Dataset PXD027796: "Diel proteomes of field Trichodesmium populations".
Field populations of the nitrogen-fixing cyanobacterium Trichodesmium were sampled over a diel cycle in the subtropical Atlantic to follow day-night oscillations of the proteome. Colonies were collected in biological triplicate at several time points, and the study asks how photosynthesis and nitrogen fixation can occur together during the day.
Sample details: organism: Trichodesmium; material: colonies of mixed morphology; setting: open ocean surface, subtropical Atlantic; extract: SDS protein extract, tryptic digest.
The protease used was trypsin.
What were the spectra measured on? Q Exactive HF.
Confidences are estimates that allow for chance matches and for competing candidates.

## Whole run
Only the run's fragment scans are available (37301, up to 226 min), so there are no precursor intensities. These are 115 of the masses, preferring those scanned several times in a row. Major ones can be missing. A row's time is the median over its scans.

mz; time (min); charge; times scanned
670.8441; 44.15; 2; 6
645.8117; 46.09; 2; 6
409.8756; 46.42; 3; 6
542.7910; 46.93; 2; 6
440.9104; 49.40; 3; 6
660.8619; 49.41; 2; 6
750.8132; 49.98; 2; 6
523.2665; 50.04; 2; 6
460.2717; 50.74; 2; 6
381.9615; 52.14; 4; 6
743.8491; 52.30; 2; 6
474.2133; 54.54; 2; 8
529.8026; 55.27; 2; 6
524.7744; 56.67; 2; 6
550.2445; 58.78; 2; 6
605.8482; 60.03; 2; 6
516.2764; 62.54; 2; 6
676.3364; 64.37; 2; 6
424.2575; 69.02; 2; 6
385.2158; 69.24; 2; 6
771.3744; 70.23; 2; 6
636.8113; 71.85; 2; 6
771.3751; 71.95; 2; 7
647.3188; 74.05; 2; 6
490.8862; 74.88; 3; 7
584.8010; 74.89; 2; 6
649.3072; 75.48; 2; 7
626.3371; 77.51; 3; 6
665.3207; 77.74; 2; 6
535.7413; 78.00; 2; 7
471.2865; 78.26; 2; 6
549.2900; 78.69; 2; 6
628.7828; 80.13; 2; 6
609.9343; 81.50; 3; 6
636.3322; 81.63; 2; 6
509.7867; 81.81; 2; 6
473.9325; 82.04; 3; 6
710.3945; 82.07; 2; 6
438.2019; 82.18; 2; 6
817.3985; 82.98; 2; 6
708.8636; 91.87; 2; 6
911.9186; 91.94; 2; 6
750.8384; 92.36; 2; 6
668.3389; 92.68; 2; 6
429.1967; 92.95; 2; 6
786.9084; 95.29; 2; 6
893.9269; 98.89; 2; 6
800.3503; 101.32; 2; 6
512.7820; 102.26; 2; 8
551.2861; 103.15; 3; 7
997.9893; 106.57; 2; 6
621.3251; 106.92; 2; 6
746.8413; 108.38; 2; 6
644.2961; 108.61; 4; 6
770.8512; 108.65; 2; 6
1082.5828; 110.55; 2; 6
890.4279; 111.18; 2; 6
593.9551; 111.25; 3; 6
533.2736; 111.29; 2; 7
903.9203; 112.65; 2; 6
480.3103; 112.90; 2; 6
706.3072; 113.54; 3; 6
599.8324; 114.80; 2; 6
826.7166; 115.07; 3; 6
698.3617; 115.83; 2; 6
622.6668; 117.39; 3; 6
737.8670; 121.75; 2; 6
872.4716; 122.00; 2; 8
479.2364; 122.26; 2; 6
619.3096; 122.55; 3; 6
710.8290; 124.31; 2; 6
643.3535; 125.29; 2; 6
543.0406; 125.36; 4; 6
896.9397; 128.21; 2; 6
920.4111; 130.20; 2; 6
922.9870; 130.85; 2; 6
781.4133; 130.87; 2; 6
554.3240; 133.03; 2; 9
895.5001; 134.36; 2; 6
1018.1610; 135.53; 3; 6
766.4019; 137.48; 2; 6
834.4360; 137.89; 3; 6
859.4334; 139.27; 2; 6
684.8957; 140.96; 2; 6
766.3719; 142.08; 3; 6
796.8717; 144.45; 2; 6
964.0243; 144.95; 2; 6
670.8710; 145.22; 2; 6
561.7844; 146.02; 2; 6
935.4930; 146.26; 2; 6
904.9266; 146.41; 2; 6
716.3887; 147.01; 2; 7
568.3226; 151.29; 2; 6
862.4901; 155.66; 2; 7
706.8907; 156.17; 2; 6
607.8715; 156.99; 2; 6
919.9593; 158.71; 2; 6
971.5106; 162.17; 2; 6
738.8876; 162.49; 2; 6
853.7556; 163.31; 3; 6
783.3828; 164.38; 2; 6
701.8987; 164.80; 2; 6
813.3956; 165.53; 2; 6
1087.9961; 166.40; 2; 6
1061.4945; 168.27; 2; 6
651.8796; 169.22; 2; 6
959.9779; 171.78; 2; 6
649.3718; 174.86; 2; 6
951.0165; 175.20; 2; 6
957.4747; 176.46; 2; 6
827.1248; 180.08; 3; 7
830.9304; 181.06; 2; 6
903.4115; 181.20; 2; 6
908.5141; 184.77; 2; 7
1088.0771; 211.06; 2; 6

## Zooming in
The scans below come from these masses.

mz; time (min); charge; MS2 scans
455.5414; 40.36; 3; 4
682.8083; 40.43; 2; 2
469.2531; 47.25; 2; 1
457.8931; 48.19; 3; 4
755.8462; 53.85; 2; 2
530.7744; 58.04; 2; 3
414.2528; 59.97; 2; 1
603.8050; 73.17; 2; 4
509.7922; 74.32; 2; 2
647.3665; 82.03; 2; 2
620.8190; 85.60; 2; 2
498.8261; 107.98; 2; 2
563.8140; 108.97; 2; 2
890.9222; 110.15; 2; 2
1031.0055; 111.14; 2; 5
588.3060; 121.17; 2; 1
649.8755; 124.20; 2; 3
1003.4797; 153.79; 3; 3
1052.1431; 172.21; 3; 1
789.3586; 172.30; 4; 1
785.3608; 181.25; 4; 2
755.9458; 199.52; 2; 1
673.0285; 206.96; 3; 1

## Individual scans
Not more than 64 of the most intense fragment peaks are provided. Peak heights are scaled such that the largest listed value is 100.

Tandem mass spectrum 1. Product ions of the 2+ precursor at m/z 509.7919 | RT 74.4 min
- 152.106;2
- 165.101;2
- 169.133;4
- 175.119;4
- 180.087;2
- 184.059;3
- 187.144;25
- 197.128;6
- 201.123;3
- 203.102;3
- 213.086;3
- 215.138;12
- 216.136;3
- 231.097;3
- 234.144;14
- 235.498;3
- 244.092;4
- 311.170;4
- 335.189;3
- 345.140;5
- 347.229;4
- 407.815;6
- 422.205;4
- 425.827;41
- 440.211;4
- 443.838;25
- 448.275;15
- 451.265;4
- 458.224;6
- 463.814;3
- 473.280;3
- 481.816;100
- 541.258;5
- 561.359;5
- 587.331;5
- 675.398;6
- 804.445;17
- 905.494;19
Peak annotations: 234.144 y2+, 347.229 y3+, 448.275 y4+, 561.359 y5+, 675.398 y6+, 804.445 y7+, 905.494 y8+, 215.138 b2+, 458.224 b4+, 216.136 y2-H2O+, 197.128 b2-H2O+, 440.211 b4-H2O+, 187.144 a2+, 345.140 int TEN
Putative IDs:
* ITENITISK | very high, 99%

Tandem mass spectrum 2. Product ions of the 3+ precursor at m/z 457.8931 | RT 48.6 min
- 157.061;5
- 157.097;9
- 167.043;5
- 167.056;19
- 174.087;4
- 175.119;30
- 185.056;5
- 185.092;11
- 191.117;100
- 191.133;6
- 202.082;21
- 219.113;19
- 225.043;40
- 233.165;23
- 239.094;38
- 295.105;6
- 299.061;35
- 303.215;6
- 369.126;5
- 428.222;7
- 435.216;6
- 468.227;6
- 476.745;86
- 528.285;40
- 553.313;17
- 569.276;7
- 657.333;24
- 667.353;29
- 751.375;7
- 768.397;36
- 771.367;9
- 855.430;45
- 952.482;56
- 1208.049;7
Peak annotations: 175.119 y1+, 303.215 y2+, 553.313 y4+, 667.353 y5+, 768.397 y6+, 855.430 y7+, 428.222 y7++, 952.482 y8+, 476.745 y8++, 219.113 b2+, 751.375 y6-NH3+, 468.227 y8-NH3++, 191.117 a2+, 157.097 int PS-CO, 174.087 int SN-CO, 185.092 int PS, 202.082 int SN
Putative IDs:
* AFSNPSTNSYKR | very high, 99%

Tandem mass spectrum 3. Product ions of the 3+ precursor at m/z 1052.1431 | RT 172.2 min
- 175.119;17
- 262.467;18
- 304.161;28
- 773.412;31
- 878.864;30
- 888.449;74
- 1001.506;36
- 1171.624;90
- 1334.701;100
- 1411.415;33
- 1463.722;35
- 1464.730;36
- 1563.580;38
Peak annotations: 175.119 y1+, 304.161 y2+, 773.412 y6+, 888.449 y7+, 1171.624 y10+, 1334.701 y11+, 1463.722 y12+, 1563.580 b13+, 1464.730 y12+ iso1
Putative IDs:
* DTDRDYYM(ox)SAEEAKEYGLIDQVIEER | high, 90%

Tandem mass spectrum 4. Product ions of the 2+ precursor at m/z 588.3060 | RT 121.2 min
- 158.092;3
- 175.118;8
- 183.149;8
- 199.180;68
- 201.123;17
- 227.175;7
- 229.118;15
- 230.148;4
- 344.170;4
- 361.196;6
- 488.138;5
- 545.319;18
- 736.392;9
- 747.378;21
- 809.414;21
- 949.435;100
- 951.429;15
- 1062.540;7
Peak annotations: 175.118 y1+, 361.196 y2+, 545.319 y4+, 747.378 y6+, 949.435 y8+, 227.175 b2+, 158.092 y1-NH3+, 344.170 y2-NH3+, 199.180 a2+, 201.123 int IS
Putative IDs:
* IISDSDALWR | very high, 99%

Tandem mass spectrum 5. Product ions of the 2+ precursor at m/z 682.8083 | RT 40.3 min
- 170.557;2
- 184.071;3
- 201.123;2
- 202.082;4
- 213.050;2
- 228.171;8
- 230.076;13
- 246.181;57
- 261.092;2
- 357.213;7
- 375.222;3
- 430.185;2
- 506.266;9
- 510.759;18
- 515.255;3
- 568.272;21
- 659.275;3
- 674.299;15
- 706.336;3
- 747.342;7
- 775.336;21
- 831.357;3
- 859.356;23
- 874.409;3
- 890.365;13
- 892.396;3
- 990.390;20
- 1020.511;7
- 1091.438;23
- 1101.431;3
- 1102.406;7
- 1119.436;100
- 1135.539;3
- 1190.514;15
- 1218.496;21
Peak annotations: 246.181 y2+, 375.222 y3+, 506.266 y4+, 706.336 y6+, 1020.511 y9+, 510.759 y9++, 1135.539 y10+, 568.272 y10++, 230.076 b2+, 659.275 b6+, 859.356 b8+, 990.390 b9+, 1119.436 b10+, 1218.496 b11+, 228.171 y2-H2O+, 357.213 y3-H2O+, 213.050 b2-NH3+, 1101.431 b10-H2O+, 1102.406 b10-NH3+, 202.082 a2+, 831.357 a8+, 1091.438 a10+, 1190.514 a11+, 674.299 precursor-NH3++, 261.092 int EM
Putative IDs:
* NDDGTRAEMEVK | very high, 99%

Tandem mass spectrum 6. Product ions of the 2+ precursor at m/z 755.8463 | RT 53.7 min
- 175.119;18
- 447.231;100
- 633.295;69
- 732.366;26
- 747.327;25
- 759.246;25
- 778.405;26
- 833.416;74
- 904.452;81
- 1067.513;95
Peak annotations: 175.119 y1+, 447.231 y4+, 633.295 y6+, 732.366 y7+, 833.416 y8+, 904.452 y9+, 1067.513 y10+, 747.327 precursor-NH3++
Putative IDs:
* GSNGQYATVADSANR | very high, 99%

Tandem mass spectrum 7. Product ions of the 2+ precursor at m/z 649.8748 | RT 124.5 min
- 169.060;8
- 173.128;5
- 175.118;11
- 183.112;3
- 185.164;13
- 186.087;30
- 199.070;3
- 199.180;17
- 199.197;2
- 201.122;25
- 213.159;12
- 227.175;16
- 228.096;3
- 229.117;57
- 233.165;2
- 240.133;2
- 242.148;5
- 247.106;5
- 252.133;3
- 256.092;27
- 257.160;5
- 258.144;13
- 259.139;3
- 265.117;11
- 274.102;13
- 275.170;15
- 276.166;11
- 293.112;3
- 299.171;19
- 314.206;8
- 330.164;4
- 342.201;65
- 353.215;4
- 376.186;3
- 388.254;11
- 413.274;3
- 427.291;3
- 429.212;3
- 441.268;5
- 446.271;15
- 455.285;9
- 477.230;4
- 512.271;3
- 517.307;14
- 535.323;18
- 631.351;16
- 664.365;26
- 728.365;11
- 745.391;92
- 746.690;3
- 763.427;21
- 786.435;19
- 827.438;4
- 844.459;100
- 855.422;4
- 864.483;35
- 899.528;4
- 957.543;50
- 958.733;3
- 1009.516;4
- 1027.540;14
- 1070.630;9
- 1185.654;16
Peak annotations: 175.118 y1+, 276.166 y2+, 446.271 y4+, 517.307 y5+, 631.351 y6+, 745.391 y7+, 844.459 y8+, 957.543 y9+, 1070.630 y10+, 1185.654 y11+, 229.117 b2+, 342.201 b3+, 455.285 b4+, 259.139 y2-NH3+, 728.365 y7-NH3+, 827.438 y8-NH3+, 201.122 a2+, 314.206 a3+, 427.291 a4+, 185.164 int LV-CO, 186.087 int NA, 199.180 int IL-CO, 213.159 int LV, 227.175 int IL, 242.148 int AGI, 441.268 int DILV
Putative IDs:
* IDILVNNAGITR | very high, 99%
Probably co-isolated: GSEYTVEFLQK/2 at m/z 650.82, with 274.102 b3+, 275.170 y2+, 388.254 y3+, 535.323 y4+, 664.365 y5+, 763.427 y6+, 864.483 y7+, 1027.540 y8+

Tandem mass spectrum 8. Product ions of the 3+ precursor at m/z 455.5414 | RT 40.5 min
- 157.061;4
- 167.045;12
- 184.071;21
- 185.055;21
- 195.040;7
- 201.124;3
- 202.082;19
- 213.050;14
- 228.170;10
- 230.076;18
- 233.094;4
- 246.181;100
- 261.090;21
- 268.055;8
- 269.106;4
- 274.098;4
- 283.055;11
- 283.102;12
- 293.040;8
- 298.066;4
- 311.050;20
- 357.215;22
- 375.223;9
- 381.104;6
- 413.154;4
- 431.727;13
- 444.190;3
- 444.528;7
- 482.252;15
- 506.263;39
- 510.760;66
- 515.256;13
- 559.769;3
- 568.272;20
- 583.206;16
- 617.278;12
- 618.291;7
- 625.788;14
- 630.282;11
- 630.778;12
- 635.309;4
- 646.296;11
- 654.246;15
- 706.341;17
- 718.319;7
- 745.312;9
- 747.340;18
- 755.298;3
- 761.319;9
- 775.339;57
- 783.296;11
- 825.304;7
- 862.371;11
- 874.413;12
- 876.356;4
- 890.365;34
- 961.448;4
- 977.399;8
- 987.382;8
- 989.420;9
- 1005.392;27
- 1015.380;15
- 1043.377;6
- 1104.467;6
The same neutral mass as scan 5, in a different charge state and at about the same time. Shared peaks include that scan's b2+, y2+, y3+, y4+, y6+, y9++ and y10++.
Peak annotations: 246.181 y2+, 375.223 y3+, 506.263 y4+, 635.309 y5+, 706.341 y6+, 431.727 y7++, 482.252 y8++, 510.760 y9++, 568.272 y10++, 625.788 y11++, 230.076 b2+, 228.170 y2-H2O+, 357.215 y3-H2O+, 617.278 y11-NH3++, 213.050 b2-NH3+, 202.082 a2+, 233.094 int EM-CO, 261.090 int EM
Putative IDs:
* NDDGTRAEMEVK | very high, 99%

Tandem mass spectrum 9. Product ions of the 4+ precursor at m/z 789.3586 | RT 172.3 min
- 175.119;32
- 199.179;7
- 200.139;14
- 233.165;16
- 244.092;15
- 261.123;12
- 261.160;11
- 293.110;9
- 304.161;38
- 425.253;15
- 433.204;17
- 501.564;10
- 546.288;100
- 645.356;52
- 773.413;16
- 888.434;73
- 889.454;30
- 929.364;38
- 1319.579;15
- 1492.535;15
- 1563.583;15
The same neutral mass as scan 3, at another charge and at about the same time. Recurring here: that scan's b13+, y1+, y2+, y6+ and y7+.
Peak annotations: 175.119 y1+, 304.161 y2+, 433.204 y3+, 546.288 y4+, 645.356 y5+, 773.413 y6+, 888.434 y7+, 929.364 b7+, 1492.535 b12+, 1563.583 b13+, 200.139 int AK, 244.092 int DQ, 293.110 int EY
Putative IDs:
* DTDRDYYM(ox)SAEEAKEYGLIDQVIEER | high, 90%

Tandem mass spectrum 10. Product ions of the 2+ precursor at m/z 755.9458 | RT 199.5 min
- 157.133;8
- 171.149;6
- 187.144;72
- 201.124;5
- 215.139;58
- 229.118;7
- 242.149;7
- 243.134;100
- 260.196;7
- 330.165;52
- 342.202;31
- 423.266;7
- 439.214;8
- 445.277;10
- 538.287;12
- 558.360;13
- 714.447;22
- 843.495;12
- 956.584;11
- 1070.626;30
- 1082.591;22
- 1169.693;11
Peak annotations: 260.196 y2+, 445.277 y4+, 558.360 y5+, 714.447 y7+, 843.495 y8+, 956.584 y9+, 1070.626 y10+, 1169.693 y11+, 243.134 b2+, 342.202 b3+, 423.266 b4-H2O+, 538.287 b5-NH3+, 215.139 a2+, 201.124 int EV-CO, 229.118 int EV
Putative IDs:
* IEVVNLEGVINALK | very high, 99%

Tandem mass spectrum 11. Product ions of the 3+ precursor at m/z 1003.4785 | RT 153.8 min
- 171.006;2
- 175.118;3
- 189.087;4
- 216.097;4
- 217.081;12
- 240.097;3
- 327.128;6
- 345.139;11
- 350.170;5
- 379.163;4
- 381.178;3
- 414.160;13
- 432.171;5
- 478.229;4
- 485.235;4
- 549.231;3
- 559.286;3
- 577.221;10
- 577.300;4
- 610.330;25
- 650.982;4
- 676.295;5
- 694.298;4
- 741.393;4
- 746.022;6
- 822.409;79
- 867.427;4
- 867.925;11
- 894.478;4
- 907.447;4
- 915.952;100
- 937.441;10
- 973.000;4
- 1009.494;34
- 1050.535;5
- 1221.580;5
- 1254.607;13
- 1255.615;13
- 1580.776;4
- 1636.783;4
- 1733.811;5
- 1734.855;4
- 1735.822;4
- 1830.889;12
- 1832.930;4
Peak annotations: 175.118 y1+, 610.330 y5+, 822.409 y7+, 937.441 y8+, 1254.607 y11+, 1636.783 y15+, 867.427 y16++, 1830.889 y17+, 915.952 y17++, 217.081 b2+, 345.139 b3+, 432.171 b4+, 694.298 b6+, 907.447 y17-NH3++, 327.128 b3-H2O+, 414.160 b4-H2O+, 577.221 b5-H2O+, 676.295 b6-H2O+, 189.087 a2+, 216.097 int QS, 350.170 int SYV, 379.163 int QSY, 381.178 int PGPE, 478.229 int QSYV, 485.235 int PDSGK, 577.300 int PPGPEV, 1255.615 y11+ iso1
Putative IDs:
* SEQSYVLQAGDPPGPEVGFIDPDSGKYR | high, 90%

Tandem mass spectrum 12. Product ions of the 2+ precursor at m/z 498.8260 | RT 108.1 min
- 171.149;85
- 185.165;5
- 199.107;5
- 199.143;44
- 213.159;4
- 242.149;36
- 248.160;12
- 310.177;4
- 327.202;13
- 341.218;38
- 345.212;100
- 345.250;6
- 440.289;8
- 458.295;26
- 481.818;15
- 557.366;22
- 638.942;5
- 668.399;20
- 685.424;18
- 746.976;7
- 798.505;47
Peak annotations: 248.160 y2+, 345.212 y3+, 458.295 y4+, 557.366 y5+, 685.424 y6+, 798.505 y7+, 199.143 b2+, 440.289 b4+, 327.202 y3-H2O+, 668.399 y6-NH3+, 171.149 a2+, 185.165 int VI-CO, 199.107 int PT, 213.159 int VI, 242.149 int IQ, 341.218 int VIQ
Putative IDs:
* VVIQVLPTK | very high, 99%

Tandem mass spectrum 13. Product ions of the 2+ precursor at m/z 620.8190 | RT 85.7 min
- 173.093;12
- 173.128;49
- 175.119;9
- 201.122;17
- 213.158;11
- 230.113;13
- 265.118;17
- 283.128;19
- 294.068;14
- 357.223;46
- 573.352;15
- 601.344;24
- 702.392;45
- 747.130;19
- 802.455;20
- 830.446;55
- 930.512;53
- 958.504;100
Peak annotations: 283.128 y2+, 201.122 b2+, 357.223 b3+, 601.344 b5+, 702.392 b6+, 830.446 b7+, 958.504 b8+, 265.118 y2-H2O+, 173.128 a2+, 573.352 a5+, 802.455 a7+, 930.512 a8+, 230.113 int TQ
Putative IDs:
* TVRPFTQQYT | very high, 99%

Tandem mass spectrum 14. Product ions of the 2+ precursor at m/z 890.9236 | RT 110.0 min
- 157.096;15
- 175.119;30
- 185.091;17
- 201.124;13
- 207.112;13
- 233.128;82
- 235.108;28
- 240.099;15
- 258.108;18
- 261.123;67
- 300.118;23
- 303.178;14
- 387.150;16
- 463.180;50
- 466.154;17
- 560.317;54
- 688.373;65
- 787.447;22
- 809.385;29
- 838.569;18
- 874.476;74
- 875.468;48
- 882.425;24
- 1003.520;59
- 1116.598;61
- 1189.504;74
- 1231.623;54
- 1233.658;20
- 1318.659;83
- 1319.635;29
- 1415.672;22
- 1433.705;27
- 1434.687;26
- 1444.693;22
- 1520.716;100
Peak annotations: 175.119 y1+, 303.178 y2+, 560.317 y5+, 688.373 y6+, 787.447 y7+, 874.476 y8+, 1003.520 y9+, 1116.598 y10+, 1231.623 y11+, 1318.659 y12+, 1433.705 y13+, 1520.716 y14+, 809.385 y15++, 261.123 b2+, 463.180 b4+, 1415.672 y13-H2O+, 233.128 a2+, 157.096 int PS-CO, 185.091 int PS, 201.124 int SL, 300.118 int PSS(fo), 387.150 int PSS(fo)S
Putative IDs:
* YPSS(fo)SDLESVQGSLQR | moderate, 75%
* YPS(fo)SSDLESVQGSLQR | very low, 15%
The fragments leave the site open.

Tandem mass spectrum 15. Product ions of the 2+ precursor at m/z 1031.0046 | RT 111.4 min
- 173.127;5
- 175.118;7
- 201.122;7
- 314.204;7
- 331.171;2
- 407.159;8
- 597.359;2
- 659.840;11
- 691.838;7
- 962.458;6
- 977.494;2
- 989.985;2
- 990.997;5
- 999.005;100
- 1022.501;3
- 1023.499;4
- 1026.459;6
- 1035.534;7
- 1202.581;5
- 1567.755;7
Peak annotations: no ion series assigned
Putative IDs: unassigned

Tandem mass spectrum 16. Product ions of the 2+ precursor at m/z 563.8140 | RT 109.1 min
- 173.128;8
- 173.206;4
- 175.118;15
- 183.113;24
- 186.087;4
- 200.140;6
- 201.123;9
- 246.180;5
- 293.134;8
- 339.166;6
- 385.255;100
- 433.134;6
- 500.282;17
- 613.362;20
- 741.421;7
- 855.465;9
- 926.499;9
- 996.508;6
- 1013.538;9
Peak annotations: 175.118 y1+, 385.255 y3+, 500.282 y4+, 613.362 y5+, 741.421 y6+, 855.465 y7+, 926.499 y8+, 1013.538 y9+, 201.123 b2+, 996.508 y9-NH3+, 183.113 b2-H2O+, 173.128 a2+, 186.087 int AN
Putative IDs:
* LSANQLDPIR | very high, 99%

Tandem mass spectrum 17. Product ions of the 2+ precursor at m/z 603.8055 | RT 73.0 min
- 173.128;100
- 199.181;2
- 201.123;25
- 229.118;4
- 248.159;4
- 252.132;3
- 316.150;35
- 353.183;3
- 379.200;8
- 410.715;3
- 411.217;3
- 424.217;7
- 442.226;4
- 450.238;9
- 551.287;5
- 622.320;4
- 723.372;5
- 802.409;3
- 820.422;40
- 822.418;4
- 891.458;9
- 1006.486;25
Peak annotations: 248.159 y2+, 379.200 y3+, 450.238 y4+, 551.287 y5+, 622.320 y6+, 723.372 y7+, 820.422 y8+, 410.715 y8++, 891.458 y9+, 1006.486 y10+, 201.123 b2+, 316.150 b3+, 353.183 y7-H2O++, 802.409 y8-H2O+, 173.128 a2+, 229.118 int ID, 442.226 int PTATA
Putative IDs:
* SIDAPTATAMTK | very high, 99%

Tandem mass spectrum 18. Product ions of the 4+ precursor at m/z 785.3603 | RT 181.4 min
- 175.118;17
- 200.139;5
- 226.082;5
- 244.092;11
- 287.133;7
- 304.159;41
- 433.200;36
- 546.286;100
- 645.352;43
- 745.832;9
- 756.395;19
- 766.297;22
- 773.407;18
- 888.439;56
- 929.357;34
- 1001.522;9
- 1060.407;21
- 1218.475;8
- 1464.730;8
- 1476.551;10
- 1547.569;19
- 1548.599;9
Compared with scan 9, the neutral mass is about 15.99 Da lighter. Shared peaks include that scan's b7+, y1+, y2+, y3+, y4+, y5+, y6+ and y7+. Shifted by that mass: scan 9's b12+ to 1476.551, b13+ to 1547.569.
Peak annotations: 175.118 y1+, 304.159 y2+, 433.200 y3+, 546.286 y4+, 645.352 y5+, 773.407 y6+, 888.439 y7+, 1001.522 y8+, 766.297 b6+, 929.357 b7+, 1060.407 b8+, 1218.475 b10+, 1476.551 b12+, 1547.569 b13+, 287.133 y2-NH3+, 756.395 y6-NH3+, 200.139 int AK, 244.092 int DQ
Putative IDs:
* DTDRDYYMSAEEAKEYGLIDQVIEER | very high, 99%

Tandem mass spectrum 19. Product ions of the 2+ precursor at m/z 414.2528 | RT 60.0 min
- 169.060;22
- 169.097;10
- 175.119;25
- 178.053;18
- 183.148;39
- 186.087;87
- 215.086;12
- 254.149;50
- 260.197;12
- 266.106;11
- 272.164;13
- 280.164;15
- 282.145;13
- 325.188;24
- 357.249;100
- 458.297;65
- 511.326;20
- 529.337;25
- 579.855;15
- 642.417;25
Peak annotations: 260.197 y2+, 357.249 y3+, 458.297 y4+, 529.337 y5+, 642.417 y6+, 186.087 b2+, 511.326 y5-H2O+, 169.060 b2-NH3+, 282.145 b3-NH3+
Putative IDs:
* ANLATPIK | very high, 99%

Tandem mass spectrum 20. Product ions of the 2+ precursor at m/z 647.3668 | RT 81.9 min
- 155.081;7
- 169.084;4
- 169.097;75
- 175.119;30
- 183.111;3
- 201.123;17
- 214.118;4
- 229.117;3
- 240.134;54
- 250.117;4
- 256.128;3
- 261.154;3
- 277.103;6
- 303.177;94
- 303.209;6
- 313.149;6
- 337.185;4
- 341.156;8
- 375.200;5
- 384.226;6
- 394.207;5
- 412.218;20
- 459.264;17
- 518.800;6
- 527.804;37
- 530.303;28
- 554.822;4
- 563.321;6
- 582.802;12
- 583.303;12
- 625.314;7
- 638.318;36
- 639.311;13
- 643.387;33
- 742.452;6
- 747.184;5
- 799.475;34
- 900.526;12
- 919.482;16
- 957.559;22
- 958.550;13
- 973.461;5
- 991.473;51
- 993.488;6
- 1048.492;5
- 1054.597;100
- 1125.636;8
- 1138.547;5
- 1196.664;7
Peak annotations: 175.119 y1+, 459.264 y5+, 530.303 y6+, 643.387 y7+, 742.452 y8+, 799.475 y9+, 900.526 y10+, 1054.597 y12+, 527.804 y12++, 1125.636 y13+, 563.321 y13++, 1196.664 y14+, 169.097 b2+, 240.134 b3+, 337.185 b4+, 394.207 b5+, 518.800 y12-H2O++, 155.081 int PG, 256.128 int PGT, 313.149 int PGTG, 412.218 int PGTGV
Putative IDs:
* PAAPGTGVIAGGAVR | very high, 99%

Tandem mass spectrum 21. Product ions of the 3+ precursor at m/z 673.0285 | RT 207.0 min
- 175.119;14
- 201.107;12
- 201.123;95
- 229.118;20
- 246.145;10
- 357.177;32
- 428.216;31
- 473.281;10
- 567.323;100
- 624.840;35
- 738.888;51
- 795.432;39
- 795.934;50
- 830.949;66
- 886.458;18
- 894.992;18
Peak annotations: 175.119 y1+, 473.281 y4+, 567.323 y9++, 624.840 y10++, 738.888 y12++, 795.432 y13++, 830.949 y14++, 894.992 y15++, 229.118 b2+, 357.177 b3+, 428.216 b4+, 886.458 y15-NH3++, 201.123 a2+, 795.934 y13++ iso1
Putative IDs:
* DLQAIIDDLRYEVAQVR | very high, 99%

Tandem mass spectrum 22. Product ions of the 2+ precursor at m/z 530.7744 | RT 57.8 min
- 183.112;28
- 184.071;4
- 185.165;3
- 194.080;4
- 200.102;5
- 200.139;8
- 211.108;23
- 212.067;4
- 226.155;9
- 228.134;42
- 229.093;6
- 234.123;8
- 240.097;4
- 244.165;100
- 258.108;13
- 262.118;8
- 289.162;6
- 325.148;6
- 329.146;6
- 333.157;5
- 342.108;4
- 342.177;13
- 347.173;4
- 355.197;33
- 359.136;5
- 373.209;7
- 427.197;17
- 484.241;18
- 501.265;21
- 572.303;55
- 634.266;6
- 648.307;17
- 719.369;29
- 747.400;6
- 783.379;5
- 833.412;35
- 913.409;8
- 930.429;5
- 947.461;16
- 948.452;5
Peak annotations: 244.165 y2+, 373.209 y3+, 501.265 y4+, 572.303 y5+, 719.369 y6+, 833.412 y7+, 947.461 y8+, 228.134 b2+, 342.177 b3+, 226.155 y2-H2O+, 355.197 y3-H2O+, 484.241 y4-NH3+, 930.429 y8-NH3+, 211.108 b2-NH3+, 325.148 b3-NH3+, 200.139 a2+, 200.102 int AQ, 229.093 int NN, 234.123 int NF-CO, 240.097 int QE-H2O, 258.108 int QE, 262.118 int NF, 329.146 int AQE, 333.157 int NFA, 347.173 int FAQ
Putative IDs:
* LNNFAQEPK | very high, 99%

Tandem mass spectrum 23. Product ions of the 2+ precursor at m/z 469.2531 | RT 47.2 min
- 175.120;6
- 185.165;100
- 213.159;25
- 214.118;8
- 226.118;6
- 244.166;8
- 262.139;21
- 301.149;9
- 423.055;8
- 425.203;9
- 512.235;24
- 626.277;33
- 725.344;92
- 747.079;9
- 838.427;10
Peak annotations: 262.139 y2+, 425.203 y3+, 512.235 y4+, 626.277 y5+, 725.344 y6+, 838.427 y7+, 213.159 b2+, 185.165 a2+, 214.118 int VN, 301.149 int VNS
Putative IDs:
* VIVNSYDK | very high, 99%

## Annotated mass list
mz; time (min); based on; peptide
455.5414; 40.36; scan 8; NDDGTRAEMEVK
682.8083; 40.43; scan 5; NDDGTRAEMEVK
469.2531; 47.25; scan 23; VIVNSYDK
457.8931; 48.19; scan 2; AFSNPSTNSYKR
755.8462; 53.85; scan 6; GSNGQYATVADSANR
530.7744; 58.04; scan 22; LNNFAQEPK
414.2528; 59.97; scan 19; ANLATPIK
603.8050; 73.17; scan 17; SIDAPTATAMTK
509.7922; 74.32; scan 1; ITENITISK
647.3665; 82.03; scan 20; PAAPGTGVIAGGAVR
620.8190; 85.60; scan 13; TVRPFTQQYT
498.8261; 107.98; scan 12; VVIQVLPTK
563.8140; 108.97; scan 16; LSANQLDPIR
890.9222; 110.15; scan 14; YPSS(fo)SDLESVQGSLQR (site uncertain)
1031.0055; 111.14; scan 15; unassigned
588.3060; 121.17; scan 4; IISDSDALWR
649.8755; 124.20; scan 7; IDILVNNAGITR
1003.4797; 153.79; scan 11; SEQSYVLQAGDPPGPEVGFIDPDSGKYR
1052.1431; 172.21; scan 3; DTDRDYYM(ox)SAEEAKEYGLIDQVIEER
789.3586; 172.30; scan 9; DTDRDYYM(ox)SAEEAKEYGLIDQVIEER
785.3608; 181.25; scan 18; DTDRDYYMSAEEAKEYGLIDQVIEER
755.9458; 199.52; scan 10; IEVVNLEGVINALK
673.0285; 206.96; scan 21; DLQAIIDDLRYEVAQVR